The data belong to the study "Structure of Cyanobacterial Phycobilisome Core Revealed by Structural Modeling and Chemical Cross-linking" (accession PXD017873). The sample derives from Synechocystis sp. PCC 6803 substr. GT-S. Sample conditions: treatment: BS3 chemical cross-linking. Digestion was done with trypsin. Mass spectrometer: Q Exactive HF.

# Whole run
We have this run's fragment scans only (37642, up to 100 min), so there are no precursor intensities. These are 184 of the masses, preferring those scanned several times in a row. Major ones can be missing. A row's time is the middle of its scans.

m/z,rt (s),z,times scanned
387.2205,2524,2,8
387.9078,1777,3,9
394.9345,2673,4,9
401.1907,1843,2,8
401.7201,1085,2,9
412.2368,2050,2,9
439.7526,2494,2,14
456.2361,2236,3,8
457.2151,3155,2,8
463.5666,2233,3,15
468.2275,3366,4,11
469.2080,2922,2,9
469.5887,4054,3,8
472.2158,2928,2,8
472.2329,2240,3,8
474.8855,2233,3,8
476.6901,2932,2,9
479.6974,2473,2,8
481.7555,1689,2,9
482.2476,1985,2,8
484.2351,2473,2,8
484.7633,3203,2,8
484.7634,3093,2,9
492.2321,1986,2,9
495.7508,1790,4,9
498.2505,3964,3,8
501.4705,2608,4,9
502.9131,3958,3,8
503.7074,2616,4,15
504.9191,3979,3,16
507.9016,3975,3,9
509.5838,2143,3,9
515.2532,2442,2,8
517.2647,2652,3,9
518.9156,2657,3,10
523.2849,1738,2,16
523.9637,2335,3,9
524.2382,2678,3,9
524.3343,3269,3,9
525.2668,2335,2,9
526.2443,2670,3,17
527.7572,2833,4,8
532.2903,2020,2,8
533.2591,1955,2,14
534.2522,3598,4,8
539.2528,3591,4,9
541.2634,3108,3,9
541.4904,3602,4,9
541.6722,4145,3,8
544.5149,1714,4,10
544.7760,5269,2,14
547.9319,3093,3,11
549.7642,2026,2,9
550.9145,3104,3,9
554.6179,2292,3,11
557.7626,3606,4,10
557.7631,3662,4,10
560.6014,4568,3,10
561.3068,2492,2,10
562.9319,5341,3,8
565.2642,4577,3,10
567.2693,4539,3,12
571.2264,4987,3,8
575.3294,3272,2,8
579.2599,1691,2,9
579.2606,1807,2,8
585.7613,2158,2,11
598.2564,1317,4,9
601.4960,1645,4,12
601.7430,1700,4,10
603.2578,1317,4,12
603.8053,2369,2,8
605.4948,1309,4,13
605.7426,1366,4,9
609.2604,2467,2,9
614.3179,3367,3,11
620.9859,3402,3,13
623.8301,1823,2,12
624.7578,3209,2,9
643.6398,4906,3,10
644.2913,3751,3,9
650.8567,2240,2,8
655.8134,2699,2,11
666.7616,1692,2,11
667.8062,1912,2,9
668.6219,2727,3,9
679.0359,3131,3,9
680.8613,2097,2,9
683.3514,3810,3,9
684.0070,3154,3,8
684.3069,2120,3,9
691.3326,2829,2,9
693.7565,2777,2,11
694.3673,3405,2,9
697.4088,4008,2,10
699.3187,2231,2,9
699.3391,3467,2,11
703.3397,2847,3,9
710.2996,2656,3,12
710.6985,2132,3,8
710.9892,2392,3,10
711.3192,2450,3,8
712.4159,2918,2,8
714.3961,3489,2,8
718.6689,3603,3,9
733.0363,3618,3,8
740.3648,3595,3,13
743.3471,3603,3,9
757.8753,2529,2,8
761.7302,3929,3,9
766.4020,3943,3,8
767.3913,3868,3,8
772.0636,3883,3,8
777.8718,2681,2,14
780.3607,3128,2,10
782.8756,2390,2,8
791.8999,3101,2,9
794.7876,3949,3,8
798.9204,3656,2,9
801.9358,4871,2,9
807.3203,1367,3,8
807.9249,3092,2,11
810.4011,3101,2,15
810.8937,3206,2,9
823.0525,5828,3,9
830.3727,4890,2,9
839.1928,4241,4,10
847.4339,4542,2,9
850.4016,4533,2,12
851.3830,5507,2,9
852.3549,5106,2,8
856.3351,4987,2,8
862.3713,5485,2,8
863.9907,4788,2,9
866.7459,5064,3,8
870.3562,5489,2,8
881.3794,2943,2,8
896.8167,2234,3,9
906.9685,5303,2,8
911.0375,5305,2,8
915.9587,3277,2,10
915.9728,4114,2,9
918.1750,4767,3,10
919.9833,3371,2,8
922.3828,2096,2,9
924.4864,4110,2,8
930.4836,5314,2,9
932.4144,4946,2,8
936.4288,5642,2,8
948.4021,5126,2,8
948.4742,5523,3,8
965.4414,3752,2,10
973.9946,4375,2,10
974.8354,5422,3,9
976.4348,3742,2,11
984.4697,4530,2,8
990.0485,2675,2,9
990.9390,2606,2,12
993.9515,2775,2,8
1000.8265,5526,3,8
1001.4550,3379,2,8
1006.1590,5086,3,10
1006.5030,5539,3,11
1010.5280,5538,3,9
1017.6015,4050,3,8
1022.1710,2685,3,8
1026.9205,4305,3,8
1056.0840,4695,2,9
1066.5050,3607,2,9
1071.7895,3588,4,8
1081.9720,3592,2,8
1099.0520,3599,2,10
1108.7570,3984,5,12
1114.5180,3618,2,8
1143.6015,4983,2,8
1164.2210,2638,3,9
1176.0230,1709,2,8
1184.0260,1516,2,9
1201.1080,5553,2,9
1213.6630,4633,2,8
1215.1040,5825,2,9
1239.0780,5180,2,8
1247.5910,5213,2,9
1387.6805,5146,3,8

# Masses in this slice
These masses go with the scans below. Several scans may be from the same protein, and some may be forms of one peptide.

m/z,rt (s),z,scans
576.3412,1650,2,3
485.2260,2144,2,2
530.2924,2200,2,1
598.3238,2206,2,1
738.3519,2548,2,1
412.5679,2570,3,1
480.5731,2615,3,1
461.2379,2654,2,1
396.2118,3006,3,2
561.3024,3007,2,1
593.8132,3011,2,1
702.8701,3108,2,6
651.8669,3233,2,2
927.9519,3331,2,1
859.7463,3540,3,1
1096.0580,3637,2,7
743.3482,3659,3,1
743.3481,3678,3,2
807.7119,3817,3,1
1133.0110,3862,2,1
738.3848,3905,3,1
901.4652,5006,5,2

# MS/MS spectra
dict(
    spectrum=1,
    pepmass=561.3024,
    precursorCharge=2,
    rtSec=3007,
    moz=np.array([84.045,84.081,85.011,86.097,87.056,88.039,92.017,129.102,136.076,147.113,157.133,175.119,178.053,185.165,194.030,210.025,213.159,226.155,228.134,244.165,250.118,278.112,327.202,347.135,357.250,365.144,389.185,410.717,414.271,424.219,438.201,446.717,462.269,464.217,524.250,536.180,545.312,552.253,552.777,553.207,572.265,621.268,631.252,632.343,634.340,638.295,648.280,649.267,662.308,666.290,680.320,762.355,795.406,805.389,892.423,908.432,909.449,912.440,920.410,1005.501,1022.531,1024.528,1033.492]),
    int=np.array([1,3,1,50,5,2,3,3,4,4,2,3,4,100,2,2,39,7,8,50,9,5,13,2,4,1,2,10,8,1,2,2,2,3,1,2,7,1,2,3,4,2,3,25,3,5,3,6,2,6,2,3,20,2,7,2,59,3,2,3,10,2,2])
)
Proposed peptide: VLNYSMGLPK
ID confidence: confident, 99%
Source protein: NAD(P)H-quinone oxidoreductase subunit M (ndhM, P74338)
Peak annotations:
* 147.113 = y1 +K
* 244.165 = y2 +P
* 357.250 = y3 +L
* 414.271 = y4 +G
* 545.312 = y5 +M
* 632.343 = y6 +S
* 795.406 = y7 +Y
* 909.449 = y8 +N
* 1022.531 = y9 +L
* 213.159 = b2 +VL
* 327.202 = b3 +N
* 129.102 = y1-H2O
* 226.155 = y2-H2O
* 892.423 = y8-NH3
* 446.717 = y8-NH3++
* 1005.501 = y9-NH3
* 185.165 = a2
* 228.134 = int. LN
* 250.118 = int. NY-CO
* 278.112 = int. NY
* 347.135 = int. NYS-H2O
* 365.144 = int. NYS
* 389.185 = int. SMGL
* 84.081 = imm(K-NH3)
* 86.097 = imm(L/I)
* 87.056 = imm(N)
* 136.076 = imm(Y)

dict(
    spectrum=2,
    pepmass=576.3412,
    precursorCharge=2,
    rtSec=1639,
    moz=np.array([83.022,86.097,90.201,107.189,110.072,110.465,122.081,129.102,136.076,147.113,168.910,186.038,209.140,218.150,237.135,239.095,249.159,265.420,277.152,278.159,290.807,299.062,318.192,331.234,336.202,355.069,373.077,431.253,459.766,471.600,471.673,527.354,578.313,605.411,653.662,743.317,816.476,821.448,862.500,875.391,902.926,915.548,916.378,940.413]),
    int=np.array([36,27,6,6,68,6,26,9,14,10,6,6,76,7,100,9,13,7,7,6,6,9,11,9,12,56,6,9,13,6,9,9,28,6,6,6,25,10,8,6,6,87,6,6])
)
Proposed peptide: HVVSTTPVLAK
ID confidence: confident, 99%
Source protein: Heterodisulfide reductase subunit B (hdrB, Q55771)
Peak annotations:
* 147.113 = y1 +K
* 218.150 = y2 +A
* 331.234 = y3 +L
* 527.354 = y5 +PV
* 816.476 = y8 +STT
* 915.548 = y9 +V
* 237.135 = b2 +HV
* 336.202 = b3 +V
* 821.448 = b8
* 129.102 = y1-H2O
* 318.192 = b3-H2O
* 209.140 = a2
* 86.097 = imm(L/I)
* 110.072 = imm(H)

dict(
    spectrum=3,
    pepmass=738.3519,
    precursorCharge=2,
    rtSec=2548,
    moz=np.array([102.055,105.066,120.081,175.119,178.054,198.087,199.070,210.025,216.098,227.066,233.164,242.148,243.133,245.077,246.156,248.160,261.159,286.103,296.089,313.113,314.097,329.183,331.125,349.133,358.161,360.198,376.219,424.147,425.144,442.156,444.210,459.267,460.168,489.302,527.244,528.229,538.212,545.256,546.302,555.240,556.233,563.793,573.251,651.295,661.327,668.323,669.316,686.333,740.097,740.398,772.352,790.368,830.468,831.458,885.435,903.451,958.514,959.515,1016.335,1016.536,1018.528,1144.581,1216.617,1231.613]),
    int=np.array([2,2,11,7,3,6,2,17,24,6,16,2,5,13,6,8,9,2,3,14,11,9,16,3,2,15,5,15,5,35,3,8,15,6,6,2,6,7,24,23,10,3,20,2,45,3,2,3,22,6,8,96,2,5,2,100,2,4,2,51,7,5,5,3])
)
Proposed peptide: EDSQLLEDSVNAR
ID confidence: confident, 99%
Source protein: Heterodisulfide reductase subunit B (hdrB, Q55771)
Peak annotations:
* 175.119 = y1 +R
* 246.156 = y2 +A
* 360.198 = y3 +N
* 459.267 = y4 +V
* 546.302 = y5 +S
* 661.327 = y6 +D
* 790.368 = y7 +E
* 903.451 = y8 +L
* 1016.536 = y9 +L
* 1231.613 = y11 +SQ
* 245.077 = b2 +ED
* 460.168 = b4 +SQ
* 573.251 = b5 +L
* 686.333 = b6 +L
* 772.352 = y7-H2O
* 885.435 = y8-H2O
* 563.793 = y10-H2O++
* 227.066 = b2-H2O
* 314.097 = b3-H2O
* 442.156 = b4-H2O
* 555.240 = b5-H2O
* 668.323 = b6-H2O
* 669.316 = b6-NH3
* 102.055 = a1
* 545.256 = a5
* 198.087 = int. SQ-H2O
* 216.098 = int. SQ
* 242.148 = int. QL
* 243.133 = int. LE
* 313.113 = int. DSQ-H2O
* 329.183 = int. SQL
* 331.125 = int. DSQ
* 358.161 = int. LED
* 444.210 = int. DSQL

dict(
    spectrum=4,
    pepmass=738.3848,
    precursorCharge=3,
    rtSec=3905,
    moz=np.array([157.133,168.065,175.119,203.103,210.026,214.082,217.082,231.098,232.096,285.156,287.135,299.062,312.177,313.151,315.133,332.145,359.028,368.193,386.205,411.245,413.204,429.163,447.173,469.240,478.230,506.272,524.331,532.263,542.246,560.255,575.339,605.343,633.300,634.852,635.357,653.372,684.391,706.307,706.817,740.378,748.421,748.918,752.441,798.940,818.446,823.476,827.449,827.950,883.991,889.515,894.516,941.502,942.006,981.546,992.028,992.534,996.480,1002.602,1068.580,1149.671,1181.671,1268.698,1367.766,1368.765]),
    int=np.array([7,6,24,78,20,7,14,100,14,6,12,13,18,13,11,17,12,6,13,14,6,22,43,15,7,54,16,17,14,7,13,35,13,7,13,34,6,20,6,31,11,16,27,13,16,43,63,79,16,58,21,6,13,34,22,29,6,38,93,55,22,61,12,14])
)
Proposed peptide: TETDIGTGAVSISSAAVELVHR
ID confidence: confident, 99%
Source protein: Glutamyl-tRNA reductase (hemA, P28463)
Peak annotations:
* 175.119 = y1 +R
* 312.177 = y2 +H
* 411.245 = y3 +V
* 524.331 = y4 +L
* 653.372 = y5 +E
* 752.441 = y6 +V
* 823.476 = y7 +A
* 894.516 = y8 +A
* 981.546 = y9 +S
* 1068.580 = y10 +S
* 1181.671 = y11 +I
* 1268.698 = y12 +S
* 634.852 = y12++
* 1367.766 = y13 +V
* 684.391 = y13++
* 748.421 = y15++ +GA
* 798.940 = y16++ +T
* 827.449 = y17++ +G
* 883.991 = y18++ +I
* 941.502 = y19++ +D
* 992.028 = y20++ +T
* 231.098 = b2 +TE
* 332.145 = b3 +T
* 447.173 = b4 +D
* 560.255 = b5 +I
* 635.357 = y5-H2O
* 818.446 = y17-H2O++
* 429.163 = b4-H2O
* 542.246 = b5-H2O
* 203.103 = a2
* 532.263 = a5
* 217.082 = int. TD
* 287.135 = int. GTGA
* 748.918 = y15++ isotope
* 827.950 = y17++ isotope
* 942.006 = y19++ isotope
* 992.534 = y20++ isotope
* 1368.765 = y13 isotope

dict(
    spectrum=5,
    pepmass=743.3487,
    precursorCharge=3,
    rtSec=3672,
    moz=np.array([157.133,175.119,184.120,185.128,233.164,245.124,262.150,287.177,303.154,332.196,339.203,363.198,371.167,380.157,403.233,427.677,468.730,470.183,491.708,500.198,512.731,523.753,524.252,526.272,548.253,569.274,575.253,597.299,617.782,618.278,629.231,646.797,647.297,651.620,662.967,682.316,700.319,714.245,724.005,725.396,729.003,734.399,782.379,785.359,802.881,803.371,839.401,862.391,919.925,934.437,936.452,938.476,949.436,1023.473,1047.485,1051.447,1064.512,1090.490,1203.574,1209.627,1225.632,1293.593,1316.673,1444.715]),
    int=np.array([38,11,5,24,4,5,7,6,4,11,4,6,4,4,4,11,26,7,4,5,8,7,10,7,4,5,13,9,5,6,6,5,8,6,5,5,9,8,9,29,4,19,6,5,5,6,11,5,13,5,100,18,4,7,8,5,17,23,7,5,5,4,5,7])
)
Proposed peptide: unknown

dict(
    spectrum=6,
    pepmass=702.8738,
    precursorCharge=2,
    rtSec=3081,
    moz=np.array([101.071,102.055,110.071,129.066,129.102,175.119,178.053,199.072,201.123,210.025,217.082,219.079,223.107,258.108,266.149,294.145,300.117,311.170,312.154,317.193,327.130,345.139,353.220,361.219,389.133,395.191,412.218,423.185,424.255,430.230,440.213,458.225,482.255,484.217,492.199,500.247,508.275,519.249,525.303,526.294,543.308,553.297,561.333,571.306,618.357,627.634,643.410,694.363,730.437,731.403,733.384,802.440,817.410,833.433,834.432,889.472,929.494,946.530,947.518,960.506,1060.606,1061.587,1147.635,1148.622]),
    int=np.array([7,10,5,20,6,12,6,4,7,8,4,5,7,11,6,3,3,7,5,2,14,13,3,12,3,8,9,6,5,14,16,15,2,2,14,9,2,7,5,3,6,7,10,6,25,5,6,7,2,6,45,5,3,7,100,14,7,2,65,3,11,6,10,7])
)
Proposed peptide: not identified
Several fragments fit a peptide of similar m/z: GAESLLTNGSISVR, charge 2, m/z 702.38; its peaks: b2 129.066, y1 175.119, b3 258.108, b4 345.139, y3 361.219, b5 458.225, y5 561.333, b6 571.306, y6 618.357, y9 946.530

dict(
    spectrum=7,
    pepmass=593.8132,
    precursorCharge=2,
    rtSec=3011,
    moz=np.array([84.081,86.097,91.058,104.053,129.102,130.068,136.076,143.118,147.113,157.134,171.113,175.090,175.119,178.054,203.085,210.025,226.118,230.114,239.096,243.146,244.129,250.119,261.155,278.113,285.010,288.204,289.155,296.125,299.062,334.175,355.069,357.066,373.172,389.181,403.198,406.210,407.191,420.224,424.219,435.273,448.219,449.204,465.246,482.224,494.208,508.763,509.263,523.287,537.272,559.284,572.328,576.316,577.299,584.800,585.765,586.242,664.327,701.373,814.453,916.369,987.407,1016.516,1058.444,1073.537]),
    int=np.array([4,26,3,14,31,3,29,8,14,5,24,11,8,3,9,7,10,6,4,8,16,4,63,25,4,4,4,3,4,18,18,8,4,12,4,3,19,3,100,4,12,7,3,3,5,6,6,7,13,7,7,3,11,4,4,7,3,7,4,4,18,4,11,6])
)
Proposed peptide: IGSDLEHFIR
ID confidence: confident, 99%
Source protein: NAD(P)H-quinone oxidoreductase subunit M (ndhM, P74338)
Peak annotations:
* 175.119 = y1 +R
* 288.204 = y2 +I
* 435.273 = y3 +F
* 572.328 = y4 +H
* 701.373 = y5 +E
* 814.453 = y6 +L
* 465.246 = y7++ +D
* 1016.516 = y8 +S
* 508.763 = y8++
* 1073.537 = y9 +G
* 537.272 = y9++
* 171.113 = b2 +IG
* 373.172 = b4 +SD
* 143.118 = a2
* 86.097 = imm(L/I)
* 509.263 = y8++ isotope

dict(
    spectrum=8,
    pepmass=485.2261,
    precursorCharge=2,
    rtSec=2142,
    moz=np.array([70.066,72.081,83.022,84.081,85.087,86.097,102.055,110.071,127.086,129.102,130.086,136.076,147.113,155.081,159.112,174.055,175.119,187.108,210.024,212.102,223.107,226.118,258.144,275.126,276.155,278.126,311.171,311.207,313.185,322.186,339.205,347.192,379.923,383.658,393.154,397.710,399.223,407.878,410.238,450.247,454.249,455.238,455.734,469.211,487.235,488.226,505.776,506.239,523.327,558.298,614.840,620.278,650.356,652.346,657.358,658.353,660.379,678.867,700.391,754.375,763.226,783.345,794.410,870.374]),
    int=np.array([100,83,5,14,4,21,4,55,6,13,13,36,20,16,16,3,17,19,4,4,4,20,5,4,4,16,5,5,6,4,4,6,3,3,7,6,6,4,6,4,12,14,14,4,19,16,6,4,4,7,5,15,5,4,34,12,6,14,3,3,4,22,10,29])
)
Proposed peptide: VSYNLDCR
ID confidence: confident, 99%
Source protein: NAD(P)H-quinone oxidoreductase subunit M (ndhM, P74338)
Peak annotations:
* 175.119 = y1 +R
* 278.126 = y2 +C
* 393.154 = y3 +D
* 506.239 = y4 +L
* 620.278 = y5 +N
* 783.345 = y6 +Y
* 870.374 = y7 +S
* 187.108 = b2 +VS
* 488.226 = y4-H2O
* 383.658 = y6-NH3++
* 159.112 = a2
* 72.081 = imm(V)
* 86.097 = imm(L/I)
* 136.076 = imm(Y)

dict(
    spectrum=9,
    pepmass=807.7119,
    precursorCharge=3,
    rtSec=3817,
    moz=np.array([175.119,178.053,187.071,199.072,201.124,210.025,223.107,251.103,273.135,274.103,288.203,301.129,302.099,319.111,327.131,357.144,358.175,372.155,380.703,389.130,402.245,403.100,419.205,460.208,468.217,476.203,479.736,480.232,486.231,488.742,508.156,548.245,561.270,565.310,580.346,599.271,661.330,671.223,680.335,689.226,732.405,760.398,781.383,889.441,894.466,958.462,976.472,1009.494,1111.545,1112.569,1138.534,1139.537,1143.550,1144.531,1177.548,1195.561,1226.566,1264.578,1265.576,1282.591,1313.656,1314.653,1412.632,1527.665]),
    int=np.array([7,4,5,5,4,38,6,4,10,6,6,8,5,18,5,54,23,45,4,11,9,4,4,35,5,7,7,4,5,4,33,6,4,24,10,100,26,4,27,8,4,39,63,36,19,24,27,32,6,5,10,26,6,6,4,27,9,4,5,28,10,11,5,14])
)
Proposed peptide: RFDELVESYSGEDLTDYNLR
ID confidence: confident, 99%
Source protein: NAD(P)H-quinone oxidoreductase subunit M (ndhM, P74338)
Peak annotations:
* 175.119 = y1 +R
* 288.203 = y2 +L
* 402.245 = y3 +N
* 565.310 = y4 +Y
* 680.335 = y5 +D
* 781.383 = y6 +T
* 894.466 = y7 +L
* 1009.494 = y8 +D
* 1138.534 = y9 +E
* 1195.561 = y10 +G
* 1282.591 = y11 +S
* 419.205 = b3 +RFD
* 548.245 = b4 +E
* 661.330 = b5 +L
* 760.398 = b6 +V
* 380.703 = b6++
* 889.441 = b7 +E
* 976.472 = b8 +S
* 488.742 = b8++
* 1139.537 = b9 +Y
* 1226.566 = b10 +S
* 1412.632 = b12 +GE
* 1527.665 = b13 +D
* 1177.548 = y10-H2O
* 1264.578 = y11-H2O
* 958.462 = b8-H2O
* 479.736 = b8-H2O++
* 480.232 = b8-NH3++
* 561.270 = b9-H2O++
* 1265.576 = b11-H2O
* 732.405 = a6
* 1111.545 = a9
* 187.071 = int. GE
* 223.107 = int. SY-CO
* 251.103 = int. SY
* 274.103 = int. SGE
* 302.099 = int. GED
* 389.130 = int. SGED

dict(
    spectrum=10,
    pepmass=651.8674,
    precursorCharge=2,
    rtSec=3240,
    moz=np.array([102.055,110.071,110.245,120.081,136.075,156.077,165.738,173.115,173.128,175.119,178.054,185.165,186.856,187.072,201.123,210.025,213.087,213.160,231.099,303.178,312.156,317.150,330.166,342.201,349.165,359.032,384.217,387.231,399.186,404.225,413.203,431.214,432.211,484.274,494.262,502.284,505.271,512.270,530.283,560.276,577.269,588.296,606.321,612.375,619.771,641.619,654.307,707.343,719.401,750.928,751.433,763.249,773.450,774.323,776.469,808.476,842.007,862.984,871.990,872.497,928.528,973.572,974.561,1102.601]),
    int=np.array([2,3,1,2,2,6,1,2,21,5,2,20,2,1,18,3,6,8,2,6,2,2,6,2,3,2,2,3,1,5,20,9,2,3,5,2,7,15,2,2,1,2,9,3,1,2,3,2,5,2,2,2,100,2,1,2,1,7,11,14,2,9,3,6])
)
Proposed peptide: SLETVPTISSLR
ID confidence: probable, 90%
Source protein: Glutamyl-tRNA reductase (hemA, P28463)
Peak annotations:
* 175.119 = y1 +R
* 773.450 = y7
* 387.231 = y7++
* 973.572 = y9 +TV
* 1102.601 = y10 +E
* 201.123 = b2 +SL
* 330.166 = b3 +E
* 431.214 = b4 +T
* 530.283 = b5 +V
* 312.156 = b3-H2O
* 413.203 = b4-H2O
* 512.270 = b5-H2O
* 173.128 = a2
* 502.284 = a5
* 213.087 = int. ET-H2O
* 231.099 = int. ET
* 102.055 = imm(E)

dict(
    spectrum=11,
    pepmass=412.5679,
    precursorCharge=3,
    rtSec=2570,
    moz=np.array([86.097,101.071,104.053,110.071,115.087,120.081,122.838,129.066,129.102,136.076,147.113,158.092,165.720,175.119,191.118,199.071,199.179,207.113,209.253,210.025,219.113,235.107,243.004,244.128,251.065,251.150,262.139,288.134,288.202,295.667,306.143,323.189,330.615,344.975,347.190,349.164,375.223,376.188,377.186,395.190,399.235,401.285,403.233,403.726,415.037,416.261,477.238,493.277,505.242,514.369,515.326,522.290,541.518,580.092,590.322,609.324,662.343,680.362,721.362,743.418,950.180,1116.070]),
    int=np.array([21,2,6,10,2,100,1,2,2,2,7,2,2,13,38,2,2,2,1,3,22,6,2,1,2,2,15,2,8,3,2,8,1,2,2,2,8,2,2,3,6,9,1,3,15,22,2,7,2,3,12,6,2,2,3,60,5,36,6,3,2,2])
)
Proposed peptide: ILHEPMVQLR
ID confidence: confident, 99%
Source protein: Glutamyl-tRNA reductase (hemA, P28463)
Peak annotations:
* 175.119 = y1 +R
* 288.202 = y2 +L
* 416.261 = y3 +Q
* 515.326 = y4 +V
* 743.418 = y6 +PM
* 493.277 = b4
* 590.322 = b5 +P
* 295.667 = b5++
* 721.362 = b6 +M
* 158.092 = y1-NH3
* 399.235 = y3-NH3
* 522.290 = b9-H2O++
* 199.179 = a2
* 86.097 = imm(L/I)
* 101.071 = imm(Q)
* 104.053 = imm(M)
* 110.071 = imm(H)

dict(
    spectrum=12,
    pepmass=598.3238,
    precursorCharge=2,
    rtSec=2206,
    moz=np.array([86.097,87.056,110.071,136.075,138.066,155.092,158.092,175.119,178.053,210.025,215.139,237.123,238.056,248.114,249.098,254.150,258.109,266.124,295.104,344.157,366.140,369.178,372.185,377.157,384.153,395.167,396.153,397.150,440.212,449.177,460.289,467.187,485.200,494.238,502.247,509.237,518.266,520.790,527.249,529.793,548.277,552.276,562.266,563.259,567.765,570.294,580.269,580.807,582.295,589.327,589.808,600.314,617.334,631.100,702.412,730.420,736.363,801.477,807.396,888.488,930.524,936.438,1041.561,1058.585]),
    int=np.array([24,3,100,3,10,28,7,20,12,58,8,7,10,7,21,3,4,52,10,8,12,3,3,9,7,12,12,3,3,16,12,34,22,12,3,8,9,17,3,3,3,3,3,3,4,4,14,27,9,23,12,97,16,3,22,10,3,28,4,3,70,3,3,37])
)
Proposed peptide: HQEVIEALTR
ID confidence: confident, 99%
Source protein: Glutamyl-tRNA reductase (hemA, P28463)
Peak annotations:
* 175.119 = y1 +R
* 460.289 = y4 +ALT
* 589.327 = y5 +E
* 702.412 = y6 +I
* 801.477 = y7 +V
* 930.524 = y8 +E
* 1058.585 = y9 +Q
* 529.793 = y9++
* 266.124 = b2 +HQ
* 395.167 = b3 +E
* 494.238 = b4 +V
* 736.363 = b6 +IE
* 807.396 = b7 +A
* 158.092 = y1-NH3
* 1041.561 = y9-NH3
* 520.790 = y9-H2O++
* 248.114 = b2-H2O
* 249.098 = b2-NH3
* 377.157 = b3-H2O
* 589.808 = precursor-NH3++
* 215.139 = int. LT
* 258.109 = int. QE
* 86.097 = imm(L/I)
* 110.071 = imm(H)

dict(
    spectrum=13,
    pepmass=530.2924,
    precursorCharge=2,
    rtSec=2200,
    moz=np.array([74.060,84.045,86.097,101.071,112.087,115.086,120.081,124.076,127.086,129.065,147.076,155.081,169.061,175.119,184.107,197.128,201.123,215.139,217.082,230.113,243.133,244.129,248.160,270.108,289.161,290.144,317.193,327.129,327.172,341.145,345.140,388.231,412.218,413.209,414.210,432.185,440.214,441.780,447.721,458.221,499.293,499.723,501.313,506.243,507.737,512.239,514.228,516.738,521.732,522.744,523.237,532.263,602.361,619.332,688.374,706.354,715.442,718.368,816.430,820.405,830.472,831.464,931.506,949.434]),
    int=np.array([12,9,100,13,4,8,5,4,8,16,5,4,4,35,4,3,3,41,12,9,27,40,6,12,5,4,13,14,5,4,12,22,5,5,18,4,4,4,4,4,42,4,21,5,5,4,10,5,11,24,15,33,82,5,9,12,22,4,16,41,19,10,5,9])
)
Proposed peptide: GATDITIVNR
ID confidence: confident, 99%
Source protein: Glutamyl-tRNA reductase (hemA, P28463)
Peak annotations:
* 175.119 = y1 +R
* 289.161 = y2 +N
* 388.231 = y3 +V
* 501.313 = y4 +I
* 602.361 = y5 +T
* 715.442 = y6 +I
* 830.472 = y7 +D
* 931.506 = y8 +T
* 129.065 = b2 +GA
* 230.113 = b3 +T
* 345.140 = b4 +D
* 458.221 = b5 +I
* 327.129 = b4-H2O
* 440.214 = b5-H2O
* 101.071 = a2
* 197.128 = int. IT-H2O
* 215.139 = int. IT
* 217.082 = int. TD
* 74.060 = imm(T)
* 86.097 = imm(L/I)
* 112.087 = imm(R-NH3)

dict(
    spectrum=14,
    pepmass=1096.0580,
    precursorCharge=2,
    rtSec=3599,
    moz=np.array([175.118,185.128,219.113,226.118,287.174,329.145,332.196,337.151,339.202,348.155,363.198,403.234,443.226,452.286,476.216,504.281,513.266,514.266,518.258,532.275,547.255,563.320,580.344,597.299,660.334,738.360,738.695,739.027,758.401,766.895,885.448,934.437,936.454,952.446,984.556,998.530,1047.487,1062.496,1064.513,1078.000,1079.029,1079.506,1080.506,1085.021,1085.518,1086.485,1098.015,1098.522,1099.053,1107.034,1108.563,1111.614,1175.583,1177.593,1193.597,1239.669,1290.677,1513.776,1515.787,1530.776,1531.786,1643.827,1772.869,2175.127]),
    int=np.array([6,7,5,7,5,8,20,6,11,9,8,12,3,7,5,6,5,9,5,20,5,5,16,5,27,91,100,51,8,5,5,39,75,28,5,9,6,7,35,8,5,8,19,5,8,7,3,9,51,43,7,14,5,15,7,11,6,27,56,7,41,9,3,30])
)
Proposed peptide: DGRRVWVAWSNQAIFNDR at M+1
ID confidence: unlikely, 30%
Lower-ranked matches: QAEALLEEEIAAFDLWWR at M+1 [unlikely, 15%]
Peak annotations for the leading candidate:
* 175.118 = y1 +R
* 1064.513 = y9
* 1047.487 = y9-NH3
* 1108.563 = b9-H2O
* 885.448 = b15-NH3++

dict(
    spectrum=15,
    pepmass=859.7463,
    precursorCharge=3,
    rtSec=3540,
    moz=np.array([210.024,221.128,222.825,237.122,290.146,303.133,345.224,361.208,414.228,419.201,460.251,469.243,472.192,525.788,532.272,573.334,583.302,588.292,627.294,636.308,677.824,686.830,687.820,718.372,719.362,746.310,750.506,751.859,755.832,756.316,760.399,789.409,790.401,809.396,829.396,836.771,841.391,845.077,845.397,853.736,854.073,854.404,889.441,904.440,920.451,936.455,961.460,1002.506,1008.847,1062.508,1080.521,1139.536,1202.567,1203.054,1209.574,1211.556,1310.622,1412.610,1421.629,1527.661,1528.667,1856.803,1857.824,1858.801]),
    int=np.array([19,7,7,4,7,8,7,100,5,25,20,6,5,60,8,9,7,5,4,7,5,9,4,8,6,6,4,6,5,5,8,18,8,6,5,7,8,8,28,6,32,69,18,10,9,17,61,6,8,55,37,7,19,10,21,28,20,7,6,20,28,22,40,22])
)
Relative to scan 9, the neutral mass is about 156.10 Da heavier. Recurring here: that scan's b3, b6, b7, b9 and b13.
Proposed peptide: RFDELVESYSGEDLTDYNLRR
ID confidence: probable, 90%
Source protein: NAD(P)H-quinone oxidoreductase subunit M (ndhM, P74338)
Peak annotations:
* 361.208 = y5++
* 469.243 = y7++ +TD
* 525.788 = y8++ +L
* 583.302 = y9++ +D
* 419.201 = b3 +RFD
* 760.399 = b6 +ELV
* 889.441 = b7 +E
* 1139.536 = b9 +SY
* 1527.661 = b13
* 1856.803 = b16 +LTD
* 920.451 = y7-NH3
* 853.736 = precursor-H2O+++
* 854.073 = precursor-NH3+++
* 854.404 = precursor-NH3+++ isotope
* 1528.667 = b13 isotope

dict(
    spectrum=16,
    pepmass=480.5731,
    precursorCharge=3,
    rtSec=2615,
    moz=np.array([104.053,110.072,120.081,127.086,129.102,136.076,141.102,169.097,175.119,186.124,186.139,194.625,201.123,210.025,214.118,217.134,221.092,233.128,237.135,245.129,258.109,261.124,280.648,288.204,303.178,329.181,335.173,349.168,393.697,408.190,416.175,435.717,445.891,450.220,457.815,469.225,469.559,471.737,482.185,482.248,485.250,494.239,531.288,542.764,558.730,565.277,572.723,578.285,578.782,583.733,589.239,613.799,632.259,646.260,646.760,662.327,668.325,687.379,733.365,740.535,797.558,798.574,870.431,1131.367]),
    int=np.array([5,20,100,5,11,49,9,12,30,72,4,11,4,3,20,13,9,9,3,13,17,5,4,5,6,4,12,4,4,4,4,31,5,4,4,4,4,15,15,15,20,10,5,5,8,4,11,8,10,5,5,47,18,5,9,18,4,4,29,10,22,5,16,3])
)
Proposed peptide: NVAADVHAMEQVR
ID confidence: confident, 99%
Source protein: Glutamyl-tRNA reductase (hemA, P28463)
Peak annotations:
* 175.119 = y1 +R
* 531.288 = y4 +EQV
* 662.327 = y5 +M
* 733.365 = y6 +A
* 870.431 = y7 +H
* 435.717 = y7++
* 485.250 = y8++ +V
* 542.764 = y9++ +D
* 578.285 = y10++ +A
* 613.799 = y11++ +A
* 214.118 = b2 +NV
* 186.124 = a2
* 258.109 = int. AAD
* 104.053 = imm(M)
* 110.072 = imm(H)
* 578.782 = y10++ isotope

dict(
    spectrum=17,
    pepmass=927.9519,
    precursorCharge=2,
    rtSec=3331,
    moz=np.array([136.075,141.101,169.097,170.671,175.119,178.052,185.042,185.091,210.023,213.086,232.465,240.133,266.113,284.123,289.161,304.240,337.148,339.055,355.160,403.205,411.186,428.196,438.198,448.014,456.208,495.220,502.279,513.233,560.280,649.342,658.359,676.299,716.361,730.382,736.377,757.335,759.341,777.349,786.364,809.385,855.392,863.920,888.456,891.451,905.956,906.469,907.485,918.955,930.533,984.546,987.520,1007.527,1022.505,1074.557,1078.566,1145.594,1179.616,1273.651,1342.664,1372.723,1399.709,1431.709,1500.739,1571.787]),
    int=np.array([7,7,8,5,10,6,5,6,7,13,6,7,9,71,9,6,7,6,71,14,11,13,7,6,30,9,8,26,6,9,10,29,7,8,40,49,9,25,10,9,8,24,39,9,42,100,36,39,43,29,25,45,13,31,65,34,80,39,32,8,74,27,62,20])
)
Proposed peptide: DPAATGYTATGLSFVNNR
ID confidence: confident, 99%
Source protein: Slr2018 protein (slr2018, P73238)
Peak annotations:
* 175.119 = y1 +R
* 289.161 = y2 +N
* 403.205 = y3 +N
* 502.279 = y4 +V
* 649.342 = y5 +F
* 736.377 = y6 +S
* 906.469 = y8 +GL
* 1007.527 = y9 +T
* 1078.566 = y10 +A
* 1179.616 = y11 +T
* 1342.664 = y12 +Y
* 1399.709 = y13 +G
* 1500.739 = y14 +T
* 1571.787 = y15 +A
* 213.086 = b2 +DP
* 284.123 = b3 +A
* 355.160 = b4 +A
* 456.208 = b5 +T
* 513.233 = b6 +G
* 676.299 = b7 +Y
* 777.349 = b8 +T
* 888.456 = y8-H2O
* 266.113 = b3-H2O
* 337.148 = b4-H2O
* 438.198 = b5-H2O
* 495.220 = b6-H2O
* 759.341 = b8-H2O
* 185.091 = a2
* 918.955 = precursor-H2O++
* 141.101 = int. PA-CO
* 169.097 = int. PA
* 240.133 = int. PAA
* 136.075 = imm(Y)

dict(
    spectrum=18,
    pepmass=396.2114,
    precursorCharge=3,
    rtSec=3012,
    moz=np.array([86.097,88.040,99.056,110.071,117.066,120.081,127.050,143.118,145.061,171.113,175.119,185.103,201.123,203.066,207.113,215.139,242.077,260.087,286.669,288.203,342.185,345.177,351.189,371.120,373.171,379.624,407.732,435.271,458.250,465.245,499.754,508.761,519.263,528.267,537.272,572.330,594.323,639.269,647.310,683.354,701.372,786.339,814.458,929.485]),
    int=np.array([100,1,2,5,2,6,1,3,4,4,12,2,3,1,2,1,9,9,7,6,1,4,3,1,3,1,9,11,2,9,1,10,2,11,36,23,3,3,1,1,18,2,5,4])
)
Same neutral mass as scan 7, in a different charge state and at about the same time. Shared peaks include scan 7's y2, y3, y4, y5, y6, y7++, y8++ and y9++.
Proposed peptide: IGSDLEHFIR
ID confidence: confident, 99%
Source protein: NAD(P)H-quinone oxidoreductase subunit M (ndhM, P74338)
Peak annotations:
* 175.119 = y1 +R
* 288.203 = y2 +I
* 435.271 = y3 +F
* 572.330 = y4 +H
* 286.669 = y4++
* 701.372 = y5 +E
* 351.189 = y5++
* 814.458 = y6 +L
* 407.732 = y6++
* 929.485 = y7 +D
* 465.245 = y7++
* 508.761 = y8++ +S
* 537.272 = y9++ +G
* 171.113 = b2 +IG
* 373.171 = b4 +SD
* 342.185 = y5-H2O++
* 499.754 = y8-H2O++
* 528.267 = y9-H2O++
* 143.118 = a2
* 345.177 = a4
* 117.066 = int. GS-CO
* 127.050 = int. GS-H2O
* 145.061 = int. GS
* 203.066 = int. SD
* 242.077 = int. GSD-H2O
* 260.087 = int. GSD
* 86.097 = imm(L/I)
* 88.040 = imm(D)
* 110.071 = imm(H)
* 120.081 = imm(F)

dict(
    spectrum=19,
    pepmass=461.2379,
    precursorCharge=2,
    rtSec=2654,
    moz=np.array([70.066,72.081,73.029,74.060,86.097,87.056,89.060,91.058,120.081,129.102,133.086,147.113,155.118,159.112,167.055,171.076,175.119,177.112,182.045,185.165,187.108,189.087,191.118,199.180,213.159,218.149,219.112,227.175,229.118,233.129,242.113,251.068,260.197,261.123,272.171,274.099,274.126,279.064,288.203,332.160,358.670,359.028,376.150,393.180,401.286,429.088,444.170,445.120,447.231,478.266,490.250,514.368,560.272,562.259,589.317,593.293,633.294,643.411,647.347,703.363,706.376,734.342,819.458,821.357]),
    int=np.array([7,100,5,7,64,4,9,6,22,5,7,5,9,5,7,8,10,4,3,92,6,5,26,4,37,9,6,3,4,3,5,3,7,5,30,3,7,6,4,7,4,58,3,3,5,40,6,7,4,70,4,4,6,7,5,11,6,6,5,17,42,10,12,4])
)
Proposed peptide: AFNVDDLK
ID confidence: confident, 99%
Source protein: Glutamyl-tRNA reductase (hemA, P28463)
Peak annotations:
* 147.113 = y1 +K
* 260.197 = y2 +L
* 490.250 = y4 +DD
* 589.317 = y5 +V
* 703.363 = y6 +N
* 219.112 = b2 +AF
* 129.102 = y1-H2O
* 191.118 = a2
* 444.170 = int. NVDD
* 72.081 = imm(V)
* 86.097 = imm(L/I)
* 87.056 = imm(N)
* 120.081 = imm(F)
Apparently also in the isolation window: VLLDPYAK, charge 2, m/z 459.77; its peaks: b2 213.159, y2 218.149, y4 478.266, y5 593.293, y6 706.376, y7 819.458

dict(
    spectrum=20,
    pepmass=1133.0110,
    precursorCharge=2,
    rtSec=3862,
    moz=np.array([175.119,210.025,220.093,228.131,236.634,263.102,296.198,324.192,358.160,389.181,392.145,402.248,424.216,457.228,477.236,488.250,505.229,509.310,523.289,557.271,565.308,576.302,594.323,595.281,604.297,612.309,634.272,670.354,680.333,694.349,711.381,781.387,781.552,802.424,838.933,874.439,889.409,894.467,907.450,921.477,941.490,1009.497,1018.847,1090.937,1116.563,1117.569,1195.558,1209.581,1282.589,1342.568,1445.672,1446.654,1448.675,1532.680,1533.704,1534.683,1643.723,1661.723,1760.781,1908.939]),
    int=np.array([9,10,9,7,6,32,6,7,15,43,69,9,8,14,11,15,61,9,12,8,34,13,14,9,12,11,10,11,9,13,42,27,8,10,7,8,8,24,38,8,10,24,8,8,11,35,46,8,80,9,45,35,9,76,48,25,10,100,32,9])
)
Compared with scan 9, the neutral mass is about 156.11 Da lighter. Recurring here: that scan's y3, y4, y5, y6, y7, y8, y10 and y11. Shifted by that mass: that scan's b3 to 263.102 (b2 here), b4 to 392.145 (b3 here), b5 to 505.229 (b4 here), b6 to 604.297 (b5 here).
Proposed peptide: FDELVESYSGEDLTDYNLR
ID confidence: confident, 99%
Source protein: NAD(P)H-quinone oxidoreductase subunit M (ndhM, P74338)
Peak annotations:
* 175.119 = y1 +R
* 402.248 = y3 +NL
* 565.308 = y4 +Y
* 680.333 = y5 +D
* 781.387 = y6 +T
* 894.467 = y7 +L
* 1009.497 = y8 +D
* 1195.558 = y10 +GE
* 1282.589 = y11 +S
* 1532.680 = y13 +SY
* 1661.723 = y14 +E
* 1760.781 = y15 +V
* 263.102 = b2 +FD
* 392.145 = b3 +E
* 505.229 = b4 +L
* 604.297 = b5 +V
* 1643.723 = y14-H2O
* 477.236 = a4
* 576.302 = a5
* 358.160 = int. DEL
* 457.228 = int. DELV

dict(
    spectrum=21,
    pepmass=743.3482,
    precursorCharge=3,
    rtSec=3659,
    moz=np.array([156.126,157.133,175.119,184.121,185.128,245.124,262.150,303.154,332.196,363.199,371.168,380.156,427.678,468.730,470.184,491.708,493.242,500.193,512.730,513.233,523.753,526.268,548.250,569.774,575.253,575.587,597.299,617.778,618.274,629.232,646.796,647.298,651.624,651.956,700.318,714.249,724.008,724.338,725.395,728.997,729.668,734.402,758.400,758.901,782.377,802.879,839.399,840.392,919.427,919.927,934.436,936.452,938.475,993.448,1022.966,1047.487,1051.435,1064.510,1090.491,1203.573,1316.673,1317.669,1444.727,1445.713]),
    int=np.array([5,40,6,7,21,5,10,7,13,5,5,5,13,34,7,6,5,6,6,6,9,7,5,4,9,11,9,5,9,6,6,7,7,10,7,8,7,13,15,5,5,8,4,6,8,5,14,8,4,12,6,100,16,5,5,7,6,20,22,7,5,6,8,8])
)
Proposed peptide: none found

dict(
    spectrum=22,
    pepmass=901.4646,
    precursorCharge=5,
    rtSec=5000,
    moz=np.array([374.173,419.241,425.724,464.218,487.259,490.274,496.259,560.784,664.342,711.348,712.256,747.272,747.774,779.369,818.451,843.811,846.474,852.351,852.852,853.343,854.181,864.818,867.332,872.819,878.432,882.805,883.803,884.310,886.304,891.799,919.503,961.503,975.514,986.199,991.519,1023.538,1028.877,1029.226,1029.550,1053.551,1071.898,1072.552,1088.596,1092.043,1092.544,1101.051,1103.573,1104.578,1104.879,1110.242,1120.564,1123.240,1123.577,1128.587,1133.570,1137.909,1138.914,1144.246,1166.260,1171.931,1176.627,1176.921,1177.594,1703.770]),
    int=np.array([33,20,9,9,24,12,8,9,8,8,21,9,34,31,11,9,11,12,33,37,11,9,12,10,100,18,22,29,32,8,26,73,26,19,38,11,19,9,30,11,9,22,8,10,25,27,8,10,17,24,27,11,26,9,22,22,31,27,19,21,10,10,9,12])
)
Proposed peptide: unassigned

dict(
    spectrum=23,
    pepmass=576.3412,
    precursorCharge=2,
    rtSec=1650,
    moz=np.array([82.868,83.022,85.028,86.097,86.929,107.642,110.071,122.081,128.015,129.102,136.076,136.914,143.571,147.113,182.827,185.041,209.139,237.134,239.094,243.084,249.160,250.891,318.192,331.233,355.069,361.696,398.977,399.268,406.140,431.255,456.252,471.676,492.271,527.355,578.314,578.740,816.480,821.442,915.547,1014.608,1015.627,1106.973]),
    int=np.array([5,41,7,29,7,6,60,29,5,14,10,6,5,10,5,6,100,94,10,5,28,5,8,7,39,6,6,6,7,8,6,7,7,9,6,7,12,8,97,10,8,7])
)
Same precursor as scan 2 and at about the same time. Recurring here: scan 2's b2, b8, y1, y3, y5, y8 and y9.
Proposed peptide: HVVSTTPVLAK
ID confidence: confident, 99%
Source protein: Heterodisulfide reductase subunit B (hdrB, Q55771)
Peak annotations:
* 147.113 = y1 +K
* 331.233 = y3 +LA
* 527.355 = y5 +PV
* 816.480 = y8 +STT
* 915.547 = y9 +V
* 1014.608 = y10 +V
* 237.134 = b2 +HV
* 361.696 = b7++
* 821.442 = b8 +V
* 129.102 = y1-H2O
* 318.192 = b3-H2O
* 209.139 = a2
* 86.097 = imm(L/I)
* 110.071 = imm(H)

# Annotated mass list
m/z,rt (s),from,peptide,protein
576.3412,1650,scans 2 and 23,HVVSTTPVLAK,hdrB
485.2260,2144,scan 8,VSYNLDCR,ndhM
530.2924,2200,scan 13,GATDITIVNR,hemA
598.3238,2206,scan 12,HQEVIEALTR,hemA
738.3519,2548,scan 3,EDSQLLEDSVNAR,hdrB
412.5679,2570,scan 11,ILHEPMVQLR,hemA
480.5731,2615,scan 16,NVAADVHAMEQVR,hemA
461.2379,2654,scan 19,AFNVDDLK,hemA
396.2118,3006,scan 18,IGSDLEHFIR,ndhM
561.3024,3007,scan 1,VLNYSMGLPK,ndhM
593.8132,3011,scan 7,IGSDLEHFIR,ndhM
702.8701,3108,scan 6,unknown,-
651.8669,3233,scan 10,SLETVPTISSLR,hemA
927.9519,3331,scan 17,DPAATGYTATGLSFVNNR,Slr2018 protein (P73238)
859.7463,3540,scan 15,RFDELVESYSGEDLTDYNLRR,ndhM
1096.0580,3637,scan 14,DGRRVWVAWSNQAIFNDR at M+1 (only a guess),-
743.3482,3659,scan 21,unknown,-
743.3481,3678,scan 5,unknown,-
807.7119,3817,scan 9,RFDELVESYSGEDLTDYNLR,ndhM
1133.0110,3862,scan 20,FDELVESYSGEDLTDYNLR,ndhM
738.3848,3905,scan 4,TETDIGTGAVSISSAAVELVHR,hemA
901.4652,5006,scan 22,unknown,-

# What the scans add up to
- Scans 1, 7, 8, 9, 15, 18 and 20: 6 peptides of NAD(P)H-quinone oxidoreductase subunit M (ndhM, P74338). These scans cover residues 52-82 and 90-107 of its 121 residues.
- Scans 2, 3 and 23: 2 peptides of Heterodisulfide reductase subunit B (hdrB, Q55771). These scans cover residues 53-65 and 287-297 of its 301 residues.
- Scans 4, 10, 11, 12, 13, 16 and 19: 7 peptides of Glutamyl-tRNA reductase (hemA, P28463). These scans cover residues 154-175, 204-213, 284-304, 338-349, 375-384 and 390-399 of its 427 residues.